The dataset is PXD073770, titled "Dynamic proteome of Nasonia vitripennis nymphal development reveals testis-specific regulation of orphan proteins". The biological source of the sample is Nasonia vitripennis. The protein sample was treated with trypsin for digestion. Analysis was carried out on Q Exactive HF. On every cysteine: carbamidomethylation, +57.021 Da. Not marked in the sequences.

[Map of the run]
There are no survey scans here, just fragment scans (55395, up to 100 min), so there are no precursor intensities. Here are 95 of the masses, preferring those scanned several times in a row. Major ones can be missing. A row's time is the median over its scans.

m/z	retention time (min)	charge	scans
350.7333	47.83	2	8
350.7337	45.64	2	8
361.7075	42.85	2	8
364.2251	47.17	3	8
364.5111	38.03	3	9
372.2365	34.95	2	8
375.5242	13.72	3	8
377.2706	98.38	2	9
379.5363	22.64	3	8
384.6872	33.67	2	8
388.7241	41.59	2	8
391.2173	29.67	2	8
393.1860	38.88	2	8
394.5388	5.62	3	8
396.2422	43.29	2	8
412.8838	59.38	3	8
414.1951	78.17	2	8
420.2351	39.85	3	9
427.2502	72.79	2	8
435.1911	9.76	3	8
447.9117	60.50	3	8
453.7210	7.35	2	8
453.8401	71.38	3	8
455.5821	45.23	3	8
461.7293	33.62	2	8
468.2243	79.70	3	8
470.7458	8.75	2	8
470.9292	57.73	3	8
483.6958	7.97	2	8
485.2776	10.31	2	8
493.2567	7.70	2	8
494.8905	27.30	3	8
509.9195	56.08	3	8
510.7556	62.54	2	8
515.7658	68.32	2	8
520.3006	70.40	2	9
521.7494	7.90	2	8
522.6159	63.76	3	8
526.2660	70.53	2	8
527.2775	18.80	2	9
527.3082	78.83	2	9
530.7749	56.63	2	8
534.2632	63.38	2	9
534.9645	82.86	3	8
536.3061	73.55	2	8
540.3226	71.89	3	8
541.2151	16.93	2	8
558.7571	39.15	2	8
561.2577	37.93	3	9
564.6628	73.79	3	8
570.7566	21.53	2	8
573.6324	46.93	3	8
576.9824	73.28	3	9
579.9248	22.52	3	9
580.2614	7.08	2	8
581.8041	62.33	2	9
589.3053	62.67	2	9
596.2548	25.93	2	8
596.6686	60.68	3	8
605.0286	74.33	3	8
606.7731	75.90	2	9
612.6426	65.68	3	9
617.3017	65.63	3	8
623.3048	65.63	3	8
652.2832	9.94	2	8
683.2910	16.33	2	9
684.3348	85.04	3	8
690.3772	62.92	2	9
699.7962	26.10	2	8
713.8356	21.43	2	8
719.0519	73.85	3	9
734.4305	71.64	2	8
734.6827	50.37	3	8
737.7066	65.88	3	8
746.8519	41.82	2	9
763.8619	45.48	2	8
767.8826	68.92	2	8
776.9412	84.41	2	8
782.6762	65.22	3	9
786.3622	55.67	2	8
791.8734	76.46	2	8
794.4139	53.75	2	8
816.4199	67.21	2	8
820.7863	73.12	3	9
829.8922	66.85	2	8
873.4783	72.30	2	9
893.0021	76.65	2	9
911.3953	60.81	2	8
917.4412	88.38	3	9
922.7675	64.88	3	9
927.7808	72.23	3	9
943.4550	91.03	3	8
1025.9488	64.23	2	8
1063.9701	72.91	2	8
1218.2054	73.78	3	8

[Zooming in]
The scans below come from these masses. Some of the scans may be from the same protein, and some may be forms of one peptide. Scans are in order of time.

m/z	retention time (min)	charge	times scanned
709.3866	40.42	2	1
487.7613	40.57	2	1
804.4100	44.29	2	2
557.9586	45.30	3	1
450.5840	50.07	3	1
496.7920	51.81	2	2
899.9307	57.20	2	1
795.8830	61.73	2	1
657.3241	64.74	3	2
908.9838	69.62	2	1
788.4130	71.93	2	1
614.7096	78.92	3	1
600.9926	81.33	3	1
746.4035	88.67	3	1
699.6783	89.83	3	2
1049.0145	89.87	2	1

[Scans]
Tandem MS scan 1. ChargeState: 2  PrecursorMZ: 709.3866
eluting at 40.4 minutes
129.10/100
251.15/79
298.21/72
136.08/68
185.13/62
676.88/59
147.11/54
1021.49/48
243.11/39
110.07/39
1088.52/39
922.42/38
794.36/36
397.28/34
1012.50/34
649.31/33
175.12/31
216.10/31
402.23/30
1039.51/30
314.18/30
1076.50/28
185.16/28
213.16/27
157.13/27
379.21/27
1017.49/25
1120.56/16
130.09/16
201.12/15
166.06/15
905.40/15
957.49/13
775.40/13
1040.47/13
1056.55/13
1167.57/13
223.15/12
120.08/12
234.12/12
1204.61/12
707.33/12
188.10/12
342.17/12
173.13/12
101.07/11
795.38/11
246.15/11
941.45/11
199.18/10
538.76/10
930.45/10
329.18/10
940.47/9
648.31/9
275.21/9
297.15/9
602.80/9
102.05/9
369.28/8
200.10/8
Fragment ions: 147.11 (y1); 402.23 (y4); 707.33 (y7); 794.36 (y8); 922.42 (y9); 1021.49 (y10); 1120.56 (y11); 185.13 (b2); 298.21 (b3); 397.28 (b4); 129.10 (y1-H2O); 130.09 (y1-NH3); 201.12 (y2-NH3); 905.40 (y9-NH3); 957.49 (y10-CH4SO); 1056.55 (y11-CH4SO); 157.13 (a2); 369.28 (a4); 101.07 (Q immonium)
Best hit: AIIVVQSGM[Oxidation]TPSAK (secure, 99%)
From: DNA-directed RNA polymerases I, II, and III subunit RPABC1 (100115905, A0A7M7G6E9)

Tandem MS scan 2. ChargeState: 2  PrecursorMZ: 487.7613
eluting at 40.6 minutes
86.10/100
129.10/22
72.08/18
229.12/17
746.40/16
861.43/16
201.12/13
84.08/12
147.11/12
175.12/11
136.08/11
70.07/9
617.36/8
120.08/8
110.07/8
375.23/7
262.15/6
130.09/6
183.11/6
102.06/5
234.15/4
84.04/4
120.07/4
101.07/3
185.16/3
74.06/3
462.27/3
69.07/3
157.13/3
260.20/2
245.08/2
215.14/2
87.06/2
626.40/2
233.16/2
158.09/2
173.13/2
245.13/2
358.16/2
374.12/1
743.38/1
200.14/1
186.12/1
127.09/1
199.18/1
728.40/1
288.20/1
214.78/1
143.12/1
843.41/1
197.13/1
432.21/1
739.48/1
Fragment ions: 175.12 (y1); 262.15 (y2); 375.23 (y3); 617.36 (y5); 746.40 (y6); 861.43 (y7); 229.12 (b2); 358.16 (b3); 158.09 (y1-NH3); 245.13 (y2-NH3); 728.40 (y6-H2O); 201.12 (a2); 245.08 (int. DE); 374.12 (int. DEE); 84.04 (E-H2O immonium); 86.10 (L/I immonium); 102.06 (E immonium)
Best hit: IDEELISR (secure, 99%)
From: Tryptophan--tRNA ligase, cytoplasmic (A0A7M7QWN6)

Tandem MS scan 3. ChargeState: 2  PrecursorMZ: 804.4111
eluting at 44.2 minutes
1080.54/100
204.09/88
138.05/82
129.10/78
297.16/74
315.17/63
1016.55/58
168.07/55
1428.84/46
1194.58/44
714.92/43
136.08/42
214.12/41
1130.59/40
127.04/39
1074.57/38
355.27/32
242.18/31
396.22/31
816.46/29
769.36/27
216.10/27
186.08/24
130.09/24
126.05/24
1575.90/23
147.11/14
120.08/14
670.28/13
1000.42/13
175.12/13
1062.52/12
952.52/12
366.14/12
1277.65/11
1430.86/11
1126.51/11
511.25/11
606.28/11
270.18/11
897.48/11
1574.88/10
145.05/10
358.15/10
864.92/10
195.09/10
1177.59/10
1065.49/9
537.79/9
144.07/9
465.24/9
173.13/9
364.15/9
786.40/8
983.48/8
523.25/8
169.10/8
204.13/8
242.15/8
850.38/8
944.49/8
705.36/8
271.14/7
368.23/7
Fragment ions: 147.11 (y1); 204.13 (y2); 523.25 (y5); 670.28 (y6); 769.36 (y7); 983.48 (y9); 1080.54 (y10); 1194.58 (y11); 214.12 (b2); 315.17 (b3); 129.10 (y1-H2O); 130.09 (y1-NH3); 705.36 (y7-CH4SO); 1016.55 (y10-CH4SO); 297.16 (b3-H2O); 396.22 (b4-H2O); 511.25 (b5-NH3)
Best hit: VNTVNPTLVM[Oxidation]TAM[Oxidation]GK (secure, 99%)
From: L-xylulose reductase (107980466, A0A7M7M1Y7)

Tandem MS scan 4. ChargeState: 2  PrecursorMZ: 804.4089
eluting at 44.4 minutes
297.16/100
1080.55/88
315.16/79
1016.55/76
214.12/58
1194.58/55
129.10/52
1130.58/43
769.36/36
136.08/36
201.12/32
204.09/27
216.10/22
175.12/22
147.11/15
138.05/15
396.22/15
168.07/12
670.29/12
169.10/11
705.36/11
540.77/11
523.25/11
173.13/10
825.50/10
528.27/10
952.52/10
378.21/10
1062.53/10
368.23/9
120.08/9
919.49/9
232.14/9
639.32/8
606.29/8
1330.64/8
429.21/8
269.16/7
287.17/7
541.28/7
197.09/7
Same precursor as scan 3 and at about the same time. The peaks in common include that scan's b2, b3, y1, y5, y6, y7, y10 and y11.
Fragment ions: 147.11 (y1); 523.25 (y5); 670.29 (y6); 769.36 (y7); 1080.55 (y10); 540.77 (y10 2+); 1194.58 (y11); 214.12 (b2); 315.16 (b3); 528.27 (b5); 129.10 (y1-H2O); 606.29 (y6-CH4SO); 705.36 (y7-CH4SO); 919.49 (y9-CH4SO); 1016.55 (y10-CH4SO); 1062.53 (y10-H2O); 1130.58 (y11-CH4SO); 197.09 (b2-NH3); 297.16 (b3-H2O); 396.22 (b4-H2O); 287.17 (a3); 173.13 (int. TV-CO); 201.12 (int. TV); 216.10 (int. NT); 429.21 (int. NTVN)
Best hit: VNTVNPTLVM[Oxidation]TAM[Oxidation]GK (secure, 99%)
From: L-xylulose reductase (107980466, A0A7M7M1Y7)

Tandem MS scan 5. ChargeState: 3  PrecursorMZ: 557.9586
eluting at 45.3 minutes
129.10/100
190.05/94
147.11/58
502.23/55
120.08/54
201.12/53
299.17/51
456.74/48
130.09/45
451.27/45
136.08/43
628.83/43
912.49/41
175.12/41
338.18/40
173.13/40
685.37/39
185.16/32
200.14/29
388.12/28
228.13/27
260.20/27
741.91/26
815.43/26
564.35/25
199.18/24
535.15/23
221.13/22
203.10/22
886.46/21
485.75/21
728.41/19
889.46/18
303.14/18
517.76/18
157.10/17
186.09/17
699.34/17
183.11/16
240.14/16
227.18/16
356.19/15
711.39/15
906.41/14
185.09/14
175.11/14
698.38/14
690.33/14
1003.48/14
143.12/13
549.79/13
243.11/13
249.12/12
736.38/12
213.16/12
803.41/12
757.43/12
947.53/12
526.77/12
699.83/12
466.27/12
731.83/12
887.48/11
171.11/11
Fragment ions: 147.11 (y1); 173.13 (y3 2+); 698.38 (y6); 628.83 (y11 2+); 685.37 (y12 2+); 741.91 (y13 2+); 190.05 (b1); 303.14 (b2); 129.10 (y1-H2O); 130.09 (y1-NH3)
Best hit: [Acetyl]-M[Oxidation]ILSEDKVHESVVK (probable, 90%)
From: Translation initiation factor eIF2B subunit beta (100116522, A0A7M7G2X7)

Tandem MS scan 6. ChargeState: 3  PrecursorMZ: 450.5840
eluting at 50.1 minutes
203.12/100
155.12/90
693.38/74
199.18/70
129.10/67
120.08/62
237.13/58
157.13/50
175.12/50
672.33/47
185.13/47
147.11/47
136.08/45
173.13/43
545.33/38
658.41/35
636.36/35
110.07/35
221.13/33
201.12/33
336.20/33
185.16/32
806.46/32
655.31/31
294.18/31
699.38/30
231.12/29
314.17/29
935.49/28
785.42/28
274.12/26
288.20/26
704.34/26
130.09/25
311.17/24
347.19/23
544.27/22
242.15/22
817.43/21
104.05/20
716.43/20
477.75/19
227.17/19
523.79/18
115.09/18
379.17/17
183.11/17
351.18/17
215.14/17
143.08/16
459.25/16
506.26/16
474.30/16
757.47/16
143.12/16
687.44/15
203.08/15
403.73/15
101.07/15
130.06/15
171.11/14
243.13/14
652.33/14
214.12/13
Fragment ions: 175.12 (y1); 288.20 (y2); 636.36 (y5); 693.38 (y6); 347.19 (y6 2+); 806.46 (y7); 403.73 (y7 2+); 935.49 (y8); 231.12 (b2); 544.27 (b5); 459.25 (y8-H2O 2+); 203.12 (a2); 314.17 (int. ALE); 104.05 (M immonium); 110.07 (H immonium)
Best hit: VMALELGPHNIR (secure, 99%)
From: L-xylulose reductase (107980466, A0A7M7M1Y7)

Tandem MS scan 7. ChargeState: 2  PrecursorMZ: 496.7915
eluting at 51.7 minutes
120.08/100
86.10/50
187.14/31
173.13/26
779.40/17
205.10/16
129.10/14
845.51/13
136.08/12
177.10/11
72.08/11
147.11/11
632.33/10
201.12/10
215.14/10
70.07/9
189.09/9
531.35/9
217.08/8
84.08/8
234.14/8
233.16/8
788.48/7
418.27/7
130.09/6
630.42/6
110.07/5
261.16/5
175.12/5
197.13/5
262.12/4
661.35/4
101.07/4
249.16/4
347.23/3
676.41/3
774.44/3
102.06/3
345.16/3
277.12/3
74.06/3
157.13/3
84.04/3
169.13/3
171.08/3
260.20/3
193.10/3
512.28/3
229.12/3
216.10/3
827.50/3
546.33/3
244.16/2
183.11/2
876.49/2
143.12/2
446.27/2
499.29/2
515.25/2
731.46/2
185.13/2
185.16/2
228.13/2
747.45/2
Fragment ions: 147.11 (y1); 234.14 (y2); 347.23 (y3); 418.27 (y4); 531.35 (y5); 630.42 (y6); 731.46 (y7); 788.48 (y8); 845.51 (y9); 205.10 (b2); 262.12 (b3); 129.10 (y1-H2O); 130.09 (y1-NH3); 827.50 (y9-H2O); 345.16 (b4-H2O); 177.10 (a2); 157.13 (int. IA-CO); 173.13 (int. TV-CO); 183.11 (int. TV-H2O); 185.13 (int. IA); 201.12 (int. TV); 216.10 (int. GGT); 72.08 (V immonium); 74.06 (T immonium); 84.08 (K-NH3 immonium); 86.10 (L/I immonium); 120.08 (F immonium)
Best hit: FGGTVIALSK (secure, 99%)
From: L-xylulose reductase (107980466, A0A7M7M1Y7)

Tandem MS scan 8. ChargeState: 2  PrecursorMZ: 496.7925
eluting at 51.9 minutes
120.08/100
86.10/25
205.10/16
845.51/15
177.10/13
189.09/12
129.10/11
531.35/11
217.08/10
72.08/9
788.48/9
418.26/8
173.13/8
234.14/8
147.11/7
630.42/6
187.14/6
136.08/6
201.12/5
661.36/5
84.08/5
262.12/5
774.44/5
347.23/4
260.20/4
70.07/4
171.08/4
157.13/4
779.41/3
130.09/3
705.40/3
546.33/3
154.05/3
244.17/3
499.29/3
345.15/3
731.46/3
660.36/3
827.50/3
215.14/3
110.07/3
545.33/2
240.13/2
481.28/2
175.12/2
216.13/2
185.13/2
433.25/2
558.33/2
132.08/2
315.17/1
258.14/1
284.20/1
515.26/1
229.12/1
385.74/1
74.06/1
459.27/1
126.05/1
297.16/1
The same precursor as scan 7 and at about the same time. Shared peaks include scan 7's y2, y3, y4, y5, y6, y7, y8 and y9.
Fragment ions: 147.11 (y1); 234.14 (y2); 347.23 (y3); 418.26 (y4); 531.35 (y5); 630.42 (y6); 731.46 (y7); 788.48 (y8); 845.51 (y9); 205.10 (b2); 262.12 (b3); 129.10 (y1-H2O); 130.09 (y1-NH3); 216.13 (y2-H2O); 385.74 (y8-H2O 2+); 827.50 (y9-H2O); 345.15 (b4-H2O); 177.10 (a2); 157.13 (int. IA-CO); 173.13 (int. TV-CO); 185.13 (int. IA); 201.12 (int. TV); 240.13 (int. GTV-H2O); 258.14 (int. GTV); 284.20 (int. VIA); 315.17 (int. GGTV); 72.08 (V immonium); 74.06 (T immonium); 84.08 (K-NH3 immonium); 86.10 (L/I immonium); 120.08 (F immonium)
Best hit: FGGTVIALSK (secure, 99%)
From: L-xylulose reductase (107980466, A0A7M7M1Y7)

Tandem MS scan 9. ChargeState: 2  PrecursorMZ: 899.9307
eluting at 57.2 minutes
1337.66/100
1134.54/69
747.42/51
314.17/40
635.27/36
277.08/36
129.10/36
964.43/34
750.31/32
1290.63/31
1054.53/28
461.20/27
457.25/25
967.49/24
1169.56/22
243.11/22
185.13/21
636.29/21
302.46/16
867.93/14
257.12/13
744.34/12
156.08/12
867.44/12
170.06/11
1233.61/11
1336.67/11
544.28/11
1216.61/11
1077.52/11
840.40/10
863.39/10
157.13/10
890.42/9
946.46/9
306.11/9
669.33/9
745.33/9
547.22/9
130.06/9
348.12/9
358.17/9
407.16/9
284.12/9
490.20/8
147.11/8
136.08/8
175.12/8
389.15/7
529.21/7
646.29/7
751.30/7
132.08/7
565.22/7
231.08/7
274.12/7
Fragment ions: 156.08 (y1); 257.12 (y2); 358.17 (y3); 635.27 (y6); 750.31 (y7); 863.39 (y8); 964.43 (y9); 1077.52 (y10); 1134.54 (y11); 1233.61 (y12); 1290.63 (y13); 306.11 (b3); 407.16 (b4); 565.22 (b6); 389.15 (b4-H2O); 490.20 (b5-H2O); 547.22 (b6-H2O); 646.29 (b7-H2O); 890.42 (prec-H2O 2+); 136.08 (Y immonium)
Best hit: SAM[Oxidation]TTGVGLTIDGGYTTH selected as M+1 (probable, 90%)
From: L-xylulose reductase (107980466, A0A7M7M1Y7)

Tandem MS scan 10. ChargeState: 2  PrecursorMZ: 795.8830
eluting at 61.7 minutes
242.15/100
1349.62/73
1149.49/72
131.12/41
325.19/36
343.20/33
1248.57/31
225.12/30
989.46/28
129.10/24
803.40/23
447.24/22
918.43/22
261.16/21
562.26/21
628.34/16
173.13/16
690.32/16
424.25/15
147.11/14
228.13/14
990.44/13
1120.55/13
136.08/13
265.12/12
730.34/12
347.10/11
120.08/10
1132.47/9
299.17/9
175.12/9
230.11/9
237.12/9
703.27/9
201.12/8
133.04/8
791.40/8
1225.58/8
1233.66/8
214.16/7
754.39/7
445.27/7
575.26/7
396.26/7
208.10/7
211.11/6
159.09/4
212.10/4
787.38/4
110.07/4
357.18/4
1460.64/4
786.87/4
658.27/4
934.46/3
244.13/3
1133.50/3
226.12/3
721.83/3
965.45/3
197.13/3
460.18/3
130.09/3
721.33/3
Fragment ions: 147.11 (y1); 261.16 (y2); 447.24 (y3); 562.26 (y4); 690.32 (y5); 803.40 (y6); 918.43 (y7); 989.46 (y8); 1149.49 (y9); 575.26 (y9 2+); 1248.57 (y10); 1349.62 (y11); 242.15 (b2); 343.20 (b3); 129.10 (y1-H2O); 130.09 (y1-NH3); 244.13 (y2-NH3); 1132.47 (y9-NH3); 1460.64 (y12-NH3); 730.34 (y12-H2O 2+); 225.12 (b2-NH3); 325.19 (b3-H2O); 424.25 (b4-H2O); 214.16 (a2); 786.87 (prec-H2O 2+); 173.13 (int. TV-CO); 201.12 (int. TV); 212.10 (int. QT-H2O); 230.11 (int. QT); 347.10 (int. CAD); 357.18 (int. DLQ); 460.18 (int. CADL); 133.04 (C(cam) immonium); 159.09 (W immonium); 787.38 (prec-H2O 2+ M+1)
Best hit: IQTVCADLQDWNK (secure, 99%)
From: L-xylulose reductase (107980466, A0A7M7M1Y7)

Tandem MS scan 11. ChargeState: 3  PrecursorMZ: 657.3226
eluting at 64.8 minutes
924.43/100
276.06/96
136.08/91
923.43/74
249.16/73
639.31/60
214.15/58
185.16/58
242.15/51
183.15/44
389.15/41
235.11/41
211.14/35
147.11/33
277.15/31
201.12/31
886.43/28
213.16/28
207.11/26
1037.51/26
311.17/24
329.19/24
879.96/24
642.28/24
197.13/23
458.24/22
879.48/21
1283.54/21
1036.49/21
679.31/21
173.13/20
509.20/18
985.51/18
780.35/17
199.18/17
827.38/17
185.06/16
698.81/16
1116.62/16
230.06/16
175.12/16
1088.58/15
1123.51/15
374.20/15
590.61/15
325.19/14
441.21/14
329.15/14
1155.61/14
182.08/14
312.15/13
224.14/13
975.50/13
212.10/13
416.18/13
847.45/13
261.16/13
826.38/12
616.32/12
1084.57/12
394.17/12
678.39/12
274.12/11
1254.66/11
Fragment ions: 147.11 (y1); 261.16 (y2); 616.32 (y5); 1036.49 (y8); 1123.51 (y9); 1283.54 (y10); 642.28 (y10 2+); 698.81 (y11 2+); 780.35 (y12 2+); 590.61 (y14 3+); 201.12 (b2); 847.45 (b7); 173.13 (a2); 136.08 (Y immonium)
Best hit: LSPLYLCSYEQHAFNK (secure, 99%)
From: Translation initiation factor eIF2B subunit beta (100116522, A0A7M7G2X7)

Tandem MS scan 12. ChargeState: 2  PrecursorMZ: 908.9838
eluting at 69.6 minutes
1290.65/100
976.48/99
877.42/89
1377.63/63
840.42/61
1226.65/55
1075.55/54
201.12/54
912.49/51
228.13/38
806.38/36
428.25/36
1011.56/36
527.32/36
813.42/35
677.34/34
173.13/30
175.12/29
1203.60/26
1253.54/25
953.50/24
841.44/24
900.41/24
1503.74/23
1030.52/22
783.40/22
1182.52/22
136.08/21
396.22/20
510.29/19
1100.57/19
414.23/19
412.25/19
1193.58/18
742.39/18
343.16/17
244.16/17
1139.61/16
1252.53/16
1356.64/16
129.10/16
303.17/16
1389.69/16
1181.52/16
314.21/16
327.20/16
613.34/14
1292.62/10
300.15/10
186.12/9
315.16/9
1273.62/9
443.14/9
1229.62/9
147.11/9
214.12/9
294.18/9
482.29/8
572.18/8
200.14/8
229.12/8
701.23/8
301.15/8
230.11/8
Fragment ions: 175.12 (y1); 303.17 (y2); 677.34 (y5); 806.38 (y6); 877.42 (y7); 976.48 (y8); 1075.55 (y9); 1203.60 (y10); 1290.65 (y11); 1389.69 (y12); 1503.74 (y13); 201.12 (b2); 314.21 (b3); 428.25 (b4); 527.32 (b5); 613.34 (y5-CH4SO); 912.49 (y8-CH4SO); 1011.56 (y9-CH4SO); 1139.61 (y10-CH4SO); 1226.65 (y11-CH4SO); 1273.62 (y11-NH3); 510.29 (b5-NH3); 173.13 (a2); 186.12 (int. NV-CO); 200.14 (int. IN-CO); 214.12 (int. NV); 228.13 (int. IN); 301.15 (int. NVS); 315.16 (int. VSQ); 327.20 (int. INV); 414.23 (int. INVS)
Best hit: SIINVSQVVAENM[Oxidation]IQR (secure, 99%)
From: L-xylulose reductase (107980466, A0A7M7M1Y7)
Further peaks fit a co-eluting peptide: GELYYYFHQQLMAR (2+), giving 300.15 (b3); 1030.52 (y8); 1193.58 (y9); 1356.64 (y10)

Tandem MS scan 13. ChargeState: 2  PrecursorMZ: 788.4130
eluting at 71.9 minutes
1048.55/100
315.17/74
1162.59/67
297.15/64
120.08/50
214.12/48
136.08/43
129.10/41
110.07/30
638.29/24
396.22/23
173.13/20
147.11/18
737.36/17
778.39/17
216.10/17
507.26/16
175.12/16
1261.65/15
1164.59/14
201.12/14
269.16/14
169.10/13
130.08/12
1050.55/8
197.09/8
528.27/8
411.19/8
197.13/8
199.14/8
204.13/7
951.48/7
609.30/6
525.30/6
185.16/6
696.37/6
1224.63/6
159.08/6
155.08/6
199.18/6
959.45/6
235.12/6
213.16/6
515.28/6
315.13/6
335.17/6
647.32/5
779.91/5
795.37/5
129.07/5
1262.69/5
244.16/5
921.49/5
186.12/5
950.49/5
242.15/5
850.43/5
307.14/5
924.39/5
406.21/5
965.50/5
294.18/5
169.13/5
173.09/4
Against scan 4, the neutral mass is about 31.99 Da lighter. Recurring here: that scan's b2, b3, b5 and y1. Moved by the same mass: scan 4's y6 to 638.29, y7 to 737.36, y10 to 1048.55, y11 to 1162.59.
Fragment ions: 147.11 (y1); 204.13 (y2); 335.17 (y3); 406.21 (y4); 507.26 (y5); 638.29 (y6); 737.36 (y7); 850.43 (y8); 951.48 (y9); 1048.55 (y10); 1162.59 (y11); 1261.65 (y12); 214.12 (b2); 315.17 (b3); 528.27 (b5); 129.10 (y1-H2O); 130.08 (y1-NH3); 197.09 (b2-NH3); 297.15 (b3-H2O); 396.22 (b4-H2O); 921.49 (b9-NH3); 1224.63 (b12-NH3); 186.12 (a2); 779.91 (prec-NH3 2+); 155.08 (int. TA-H2O); 173.09 (int. TA); 173.13 (int. TV-CO); 185.16 (int. LV-CO); 201.12 (int. TV); 213.16 (int. LV); 216.10 (int. NT)
Best hit: VNTVNPTLVMTAMGK (secure, 99%)
From: L-xylulose reductase (107980466, A0A7M7M1Y7)

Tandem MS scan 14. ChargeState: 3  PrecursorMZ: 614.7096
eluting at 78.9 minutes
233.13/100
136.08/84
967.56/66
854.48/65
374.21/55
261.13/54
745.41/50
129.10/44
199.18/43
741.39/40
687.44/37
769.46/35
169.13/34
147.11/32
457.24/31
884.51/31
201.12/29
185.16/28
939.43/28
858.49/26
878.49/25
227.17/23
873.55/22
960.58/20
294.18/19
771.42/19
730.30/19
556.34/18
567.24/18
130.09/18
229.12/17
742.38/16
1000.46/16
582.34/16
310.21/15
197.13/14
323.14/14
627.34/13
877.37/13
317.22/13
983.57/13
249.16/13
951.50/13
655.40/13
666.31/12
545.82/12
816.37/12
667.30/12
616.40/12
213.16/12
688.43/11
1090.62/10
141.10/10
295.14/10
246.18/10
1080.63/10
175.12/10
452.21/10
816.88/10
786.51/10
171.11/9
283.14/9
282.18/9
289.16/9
Fragment ions: 147.11 (y1); 246.18 (y2); 317.22 (y3); 616.40 (y6); 687.44 (y7); 786.51 (y8); 873.55 (y9); 960.58 (y10); 556.34 (b6); 655.40 (b7); 769.46 (b8); 129.10 (y1-H2O); 130.09 (y1-NH3); 282.18 (b3-NH3); 141.10 (b3-H2O 2+)
Best hit: KVAGSIVNLSSVASLVAVK (secure, 99%)
From: L-xylulose reductase (107980466, A0A7M7M1Y7)
Further peaks fit a co-eluting peptide: LTLKAEDLVLGDVVEVK (3+), giving 745.41 (y7); 771.42 (b7); 858.49 (y8); 884.51 (b8); 983.57 (b9)

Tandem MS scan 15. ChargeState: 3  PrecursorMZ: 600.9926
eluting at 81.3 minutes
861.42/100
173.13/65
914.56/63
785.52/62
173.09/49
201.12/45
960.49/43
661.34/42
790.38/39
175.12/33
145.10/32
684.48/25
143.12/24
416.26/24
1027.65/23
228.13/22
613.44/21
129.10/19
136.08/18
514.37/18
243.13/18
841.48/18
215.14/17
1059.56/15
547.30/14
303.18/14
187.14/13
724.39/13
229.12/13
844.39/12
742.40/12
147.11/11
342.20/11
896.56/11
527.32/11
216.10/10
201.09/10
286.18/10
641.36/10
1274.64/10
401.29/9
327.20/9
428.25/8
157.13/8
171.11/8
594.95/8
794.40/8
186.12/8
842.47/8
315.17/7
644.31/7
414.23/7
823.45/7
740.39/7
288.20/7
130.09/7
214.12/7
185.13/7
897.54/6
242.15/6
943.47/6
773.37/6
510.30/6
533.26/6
Compared with scan 12, the neutral mass is about 16.00 Da lighter. Shared peaks include scan 12's b2, b4, b5, y1 and y2. Shifted by that mass: scan 12's y5 to 661.34, y6 to 790.38, y7 to 861.42, y8 to 960.49, y9 to 1059.56.
Fragment ions: 175.12 (y1); 303.18 (y2); 416.26 (y3); 547.30 (y4); 661.34 (y5); 790.38 (y6); 861.42 (y7); 960.49 (y8); 1059.56 (y9); 1274.64 (y11); 201.12 (b2); 428.25 (b4); 527.32 (b5); 742.40 (b7); 841.48 (b8); 644.31 (y5-NH3); 773.37 (y6-NH3); 844.39 (y7-NH3); 943.47 (y8-NH3); 510.30 (b5-NH3); 724.39 (b7-H2O); 173.13 (a2); 143.12 (int. VA-CO); 171.11 (int. VA); 186.12 (int. NV-CO); 214.12 (int. NV); 216.10 (int. SQ); 228.13 (int. IN); 242.15 (int. IQ); 315.17 (int. VSQ); 327.20 (int. INV); 414.23 (int. INVS)
Best hit: SIINVSQVVAENMIQR (secure, 99%)
From: L-xylulose reductase (107980466, A0A7M7M1Y7)
Further peaks fit a co-eluting peptide: TAIETAVLLLR (2+), giving 173.09 (b2); 286.18 (b3); 288.20 (y2); 401.29 (y3); 514.37 (y4); 613.44 (y5); 684.48 (y6); 785.52 (y7); 914.56 (y8); 1027.65 (y9)

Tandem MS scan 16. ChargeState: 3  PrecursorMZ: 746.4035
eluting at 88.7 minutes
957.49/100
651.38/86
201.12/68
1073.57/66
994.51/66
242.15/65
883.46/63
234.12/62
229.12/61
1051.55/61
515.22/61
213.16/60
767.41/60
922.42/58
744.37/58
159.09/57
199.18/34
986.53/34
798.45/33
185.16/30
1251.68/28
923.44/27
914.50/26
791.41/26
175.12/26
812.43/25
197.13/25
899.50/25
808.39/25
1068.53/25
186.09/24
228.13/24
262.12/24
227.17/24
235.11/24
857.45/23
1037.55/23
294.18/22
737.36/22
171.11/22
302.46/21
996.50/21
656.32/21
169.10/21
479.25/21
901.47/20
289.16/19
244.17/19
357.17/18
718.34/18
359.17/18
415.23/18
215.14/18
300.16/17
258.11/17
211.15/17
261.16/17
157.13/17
Fragment ions: 294.18 (y2); 651.38 (y5); 798.45 (y6); 899.50 (y7); 986.53 (y8); 1073.57 (y9); 171.11 (b2); 415.23 (b4); 812.43 (b8); 883.46 (b9); 1051.55 (b11); 1251.68 (b13)
Best hit: IGFPPTQAAPALSSTFPFIFK (secure, 99%)
From: Tryptophan--tRNA ligase, cytoplasmic (A0A7M7QWN6)

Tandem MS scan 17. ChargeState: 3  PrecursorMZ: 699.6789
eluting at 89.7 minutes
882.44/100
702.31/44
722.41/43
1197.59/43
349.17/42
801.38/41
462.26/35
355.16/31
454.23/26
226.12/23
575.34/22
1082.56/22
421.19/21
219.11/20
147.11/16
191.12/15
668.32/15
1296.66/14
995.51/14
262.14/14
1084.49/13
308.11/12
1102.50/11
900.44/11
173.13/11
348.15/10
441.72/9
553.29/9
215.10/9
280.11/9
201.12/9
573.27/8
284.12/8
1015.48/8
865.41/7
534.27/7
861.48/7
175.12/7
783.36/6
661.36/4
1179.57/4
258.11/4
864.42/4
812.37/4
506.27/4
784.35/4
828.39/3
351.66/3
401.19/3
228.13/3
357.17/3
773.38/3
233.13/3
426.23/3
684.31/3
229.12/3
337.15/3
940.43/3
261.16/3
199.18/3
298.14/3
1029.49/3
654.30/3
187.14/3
Fragment ions: 147.11 (y1); 262.14 (y2); 349.17 (y3); 462.26 (y4); 575.34 (y5); 722.41 (y6); 882.44 (y7); 441.72 (y7 2+); 995.51 (y8); 1082.56 (y9); 1197.59 (y10); 1296.66 (y11); 219.11 (b2); 348.15 (b3); 573.27 (b5); 702.31 (b6); 801.38 (b7); 900.44 (b8); 1015.48 (b9); 1102.50 (b10); 864.42 (y7-H2O); 865.41 (y7-NH3); 1179.57 (y10-H2O); 684.31 (b6-H2O); 783.36 (b7-H2O); 784.35 (b7-NH3); 1084.49 (b10-H2O); 191.12 (a2); 773.38 (a7); 173.13 (int. SI-CO); 201.12 (int. SI); 215.10 (int. VD); 226.12 (int. PQ); 229.12 (int. EV); 258.11 (int. QE); 261.16 (int. FL); 280.11 (int. CF-CO); 298.14 (int. AEP); 308.11 (int. CF); 337.15 (int. EPQ-H2O); 355.16 (int. EPQ); 357.17 (int. QEV); 421.19 (int. ICF); 454.23 (int. PQEV); 534.27 (int. ICFL); 668.32 (int. PQEVVD)
Best hit: FAEPQEVVDSICFLLSDK (secure, 99%)
From: L-xylulose reductase (107980466, A0A7M7M1Y7)

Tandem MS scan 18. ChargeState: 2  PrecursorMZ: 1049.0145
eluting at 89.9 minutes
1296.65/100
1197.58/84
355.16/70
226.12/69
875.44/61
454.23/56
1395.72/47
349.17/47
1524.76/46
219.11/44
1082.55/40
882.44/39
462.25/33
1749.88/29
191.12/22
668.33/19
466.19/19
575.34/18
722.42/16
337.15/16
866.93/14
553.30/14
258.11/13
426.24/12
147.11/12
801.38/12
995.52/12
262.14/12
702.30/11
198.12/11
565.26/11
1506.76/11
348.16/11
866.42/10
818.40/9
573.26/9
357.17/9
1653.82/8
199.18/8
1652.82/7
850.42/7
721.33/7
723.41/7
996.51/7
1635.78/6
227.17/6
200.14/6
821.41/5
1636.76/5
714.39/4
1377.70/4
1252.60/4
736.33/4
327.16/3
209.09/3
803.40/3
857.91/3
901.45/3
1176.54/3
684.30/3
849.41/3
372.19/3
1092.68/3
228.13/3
The same neutral mass as scan 17, at another charge and at about the same time. Shared peaks include scan 17's y3, y4, y5, y7, y8, y9, y10 and y11.
Fragment ions: 147.11 (y1); 262.14 (y2); 349.17 (y3); 462.25 (y4); 575.34 (y5); 882.44 (y7); 995.52 (y8); 1082.55 (y9); 1197.58 (y10); 1296.65 (y11); 1395.72 (y12); 1524.76 (y13); 1652.82 (y14); 1749.88 (y15); 875.44 (y15 2+); 219.11 (b2); 348.16 (b3); 573.26 (b5); 801.38 (b7); 1635.78 (b14); 1377.70 (y12-H2O); 1506.76 (y13-H2O); 818.40 (y14-NH3 2+); 866.93 (y15-NH3 2+); 684.30 (b6-H2O); 191.12 (a2); 198.12 (int. PQ-CO); 199.18 (int. LL-CO); 226.12 (int. PQ); 227.17 (int. LL); 258.11 (int. QE); 337.15 (int. EPQ-H2O); 355.16 (int. EPQ); 357.17 (int. QEV); 454.23 (int. PQEV); 553.30 (int. PQEVV); 668.33 (int. PQEVVD); 1653.82 (y14 M+1)
Best hit: FAEPQEVVDSICFLLSDK (secure, 99%)
From: L-xylulose reductase (107980466, A0A7M7M1Y7)

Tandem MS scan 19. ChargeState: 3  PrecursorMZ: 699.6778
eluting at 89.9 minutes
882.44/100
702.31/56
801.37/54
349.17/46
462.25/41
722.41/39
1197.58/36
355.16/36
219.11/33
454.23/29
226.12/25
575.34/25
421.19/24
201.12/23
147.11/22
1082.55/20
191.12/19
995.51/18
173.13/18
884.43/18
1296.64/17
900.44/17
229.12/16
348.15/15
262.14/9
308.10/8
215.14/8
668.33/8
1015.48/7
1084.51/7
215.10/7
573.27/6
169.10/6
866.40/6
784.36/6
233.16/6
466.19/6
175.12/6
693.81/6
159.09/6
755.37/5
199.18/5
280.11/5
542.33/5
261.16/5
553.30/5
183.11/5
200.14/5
The same neutral mass as scan 18, in a different charge state and at about the same time. Shared peaks include that scan's y3, y4, y5, y7, y8, y9, y10 and y11.
Fragment ions: 147.11 (y1); 262.14 (y2); 349.17 (y3); 462.25 (y4); 575.34 (y5); 722.41 (y6); 882.44 (y7); 995.51 (y8); 1082.55 (y9); 1197.58 (y10); 1296.64 (y11); 219.11 (b2); 348.15 (b3); 573.27 (b5); 702.31 (b6); 801.37 (b7); 900.44 (b8); 1015.48 (b9); 784.36 (b7-NH3); 1084.51 (b10-H2O); 191.12 (a2); 173.13 (int. SI-CO); 183.11 (int. SI-H2O); 201.12 (int. SI); 215.10 (int. VD); 226.12 (int. PQ); 229.12 (int. EV); 233.16 (int. FL-CO); 261.16 (int. FL); 280.11 (int. CF-CO); 308.10 (int. CF); 355.16 (int. EPQ); 421.19 (int. ICF); 454.23 (int. PQEV); 553.30 (int. PQEVV)
Best hit: FAEPQEVVDSICFLLSDK (secure, 99%)
From: L-xylulose reductase (107980466, A0A7M7M1Y7)

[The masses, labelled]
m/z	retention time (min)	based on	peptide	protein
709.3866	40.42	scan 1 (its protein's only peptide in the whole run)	AIIVVQSGM[Oxidation]TPSAK	DNA-directed RNA polymerases I, II, and III subunit RPABC1 (A0A7M7G6E9) (rests on one peptide)
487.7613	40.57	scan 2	IDEELISR	Tryptophan--tRNA ligase, cytoplasmic (A0A7M7QWN6)
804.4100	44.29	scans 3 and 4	VNTVNPTLVM[Oxidation]TAM[Oxidation]GK	L-xylulose reductase (A0A7M7M1Y7)
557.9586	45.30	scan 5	[Acetyl]-M[Oxidation]ILSEDKVHESVVK	Translation initiation factor eIF2B subunit beta (A0A7M7G2X7)
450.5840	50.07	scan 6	VMALELGPHNIR	L-xylulose reductase (A0A7M7M1Y7)
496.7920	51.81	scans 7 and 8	FGGTVIALSK	L-xylulose reductase (A0A7M7M1Y7)
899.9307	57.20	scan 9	SAM[Oxidation]TTGVGLTIDGGYTTH selected as M+1	L-xylulose reductase (A0A7M7M1Y7)
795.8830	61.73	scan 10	IQTVCADLQDWNK	L-xylulose reductase (A0A7M7M1Y7)
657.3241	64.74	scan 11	LSPLYLCSYEQHAFNK	Translation initiation factor eIF2B subunit beta (A0A7M7G2X7)
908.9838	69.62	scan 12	SIINVSQVVAENM[Oxidation]IQR	L-xylulose reductase (A0A7M7M1Y7)
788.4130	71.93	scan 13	VNTVNPTLVMTAMGK	L-xylulose reductase (A0A7M7M1Y7)
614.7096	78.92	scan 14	KVAGSIVNLSSVASLVAVK	L-xylulose reductase (A0A7M7M1Y7)
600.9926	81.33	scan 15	SIINVSQVVAENMIQR	L-xylulose reductase (A0A7M7M1Y7)
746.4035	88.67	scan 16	IGFPPTQAAPALSSTFPFIFK	Tryptophan--tRNA ligase, cytoplasmic (A0A7M7QWN6)
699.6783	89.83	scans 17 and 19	FAEPQEVVDSICFLLSDK	L-xylulose reductase (A0A7M7M1Y7)
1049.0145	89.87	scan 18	FAEPQEVVDSICFLLSDK	L-xylulose reductase (A0A7M7M1Y7)

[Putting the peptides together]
- Scans 2 and 16: 2 peptides of Tryptophan--tRNA ligase, cytoplasmic (A0A7M7QWN6). These scans cover residues 64-71 and 230-250 of its 420 residues.
- Scans 3, 4, 6, 7, 8, 9, 10, 12, 13, 14, 15, 17, 18 and 19: 8 peptides of L-xylulose reductase (107980466, A0A7M7M1Y7). These scans cover residues 30-39, 54-66, 110-144, 162-188 and 209-244 of its 244 residues.
- Scans 5 and 11: 2 peptides of Translation initiation factor eIF2B subunit beta (100116522, A0A7M7G2X7). These scans cover residues 1-14 and 272-287 of its 352 residues.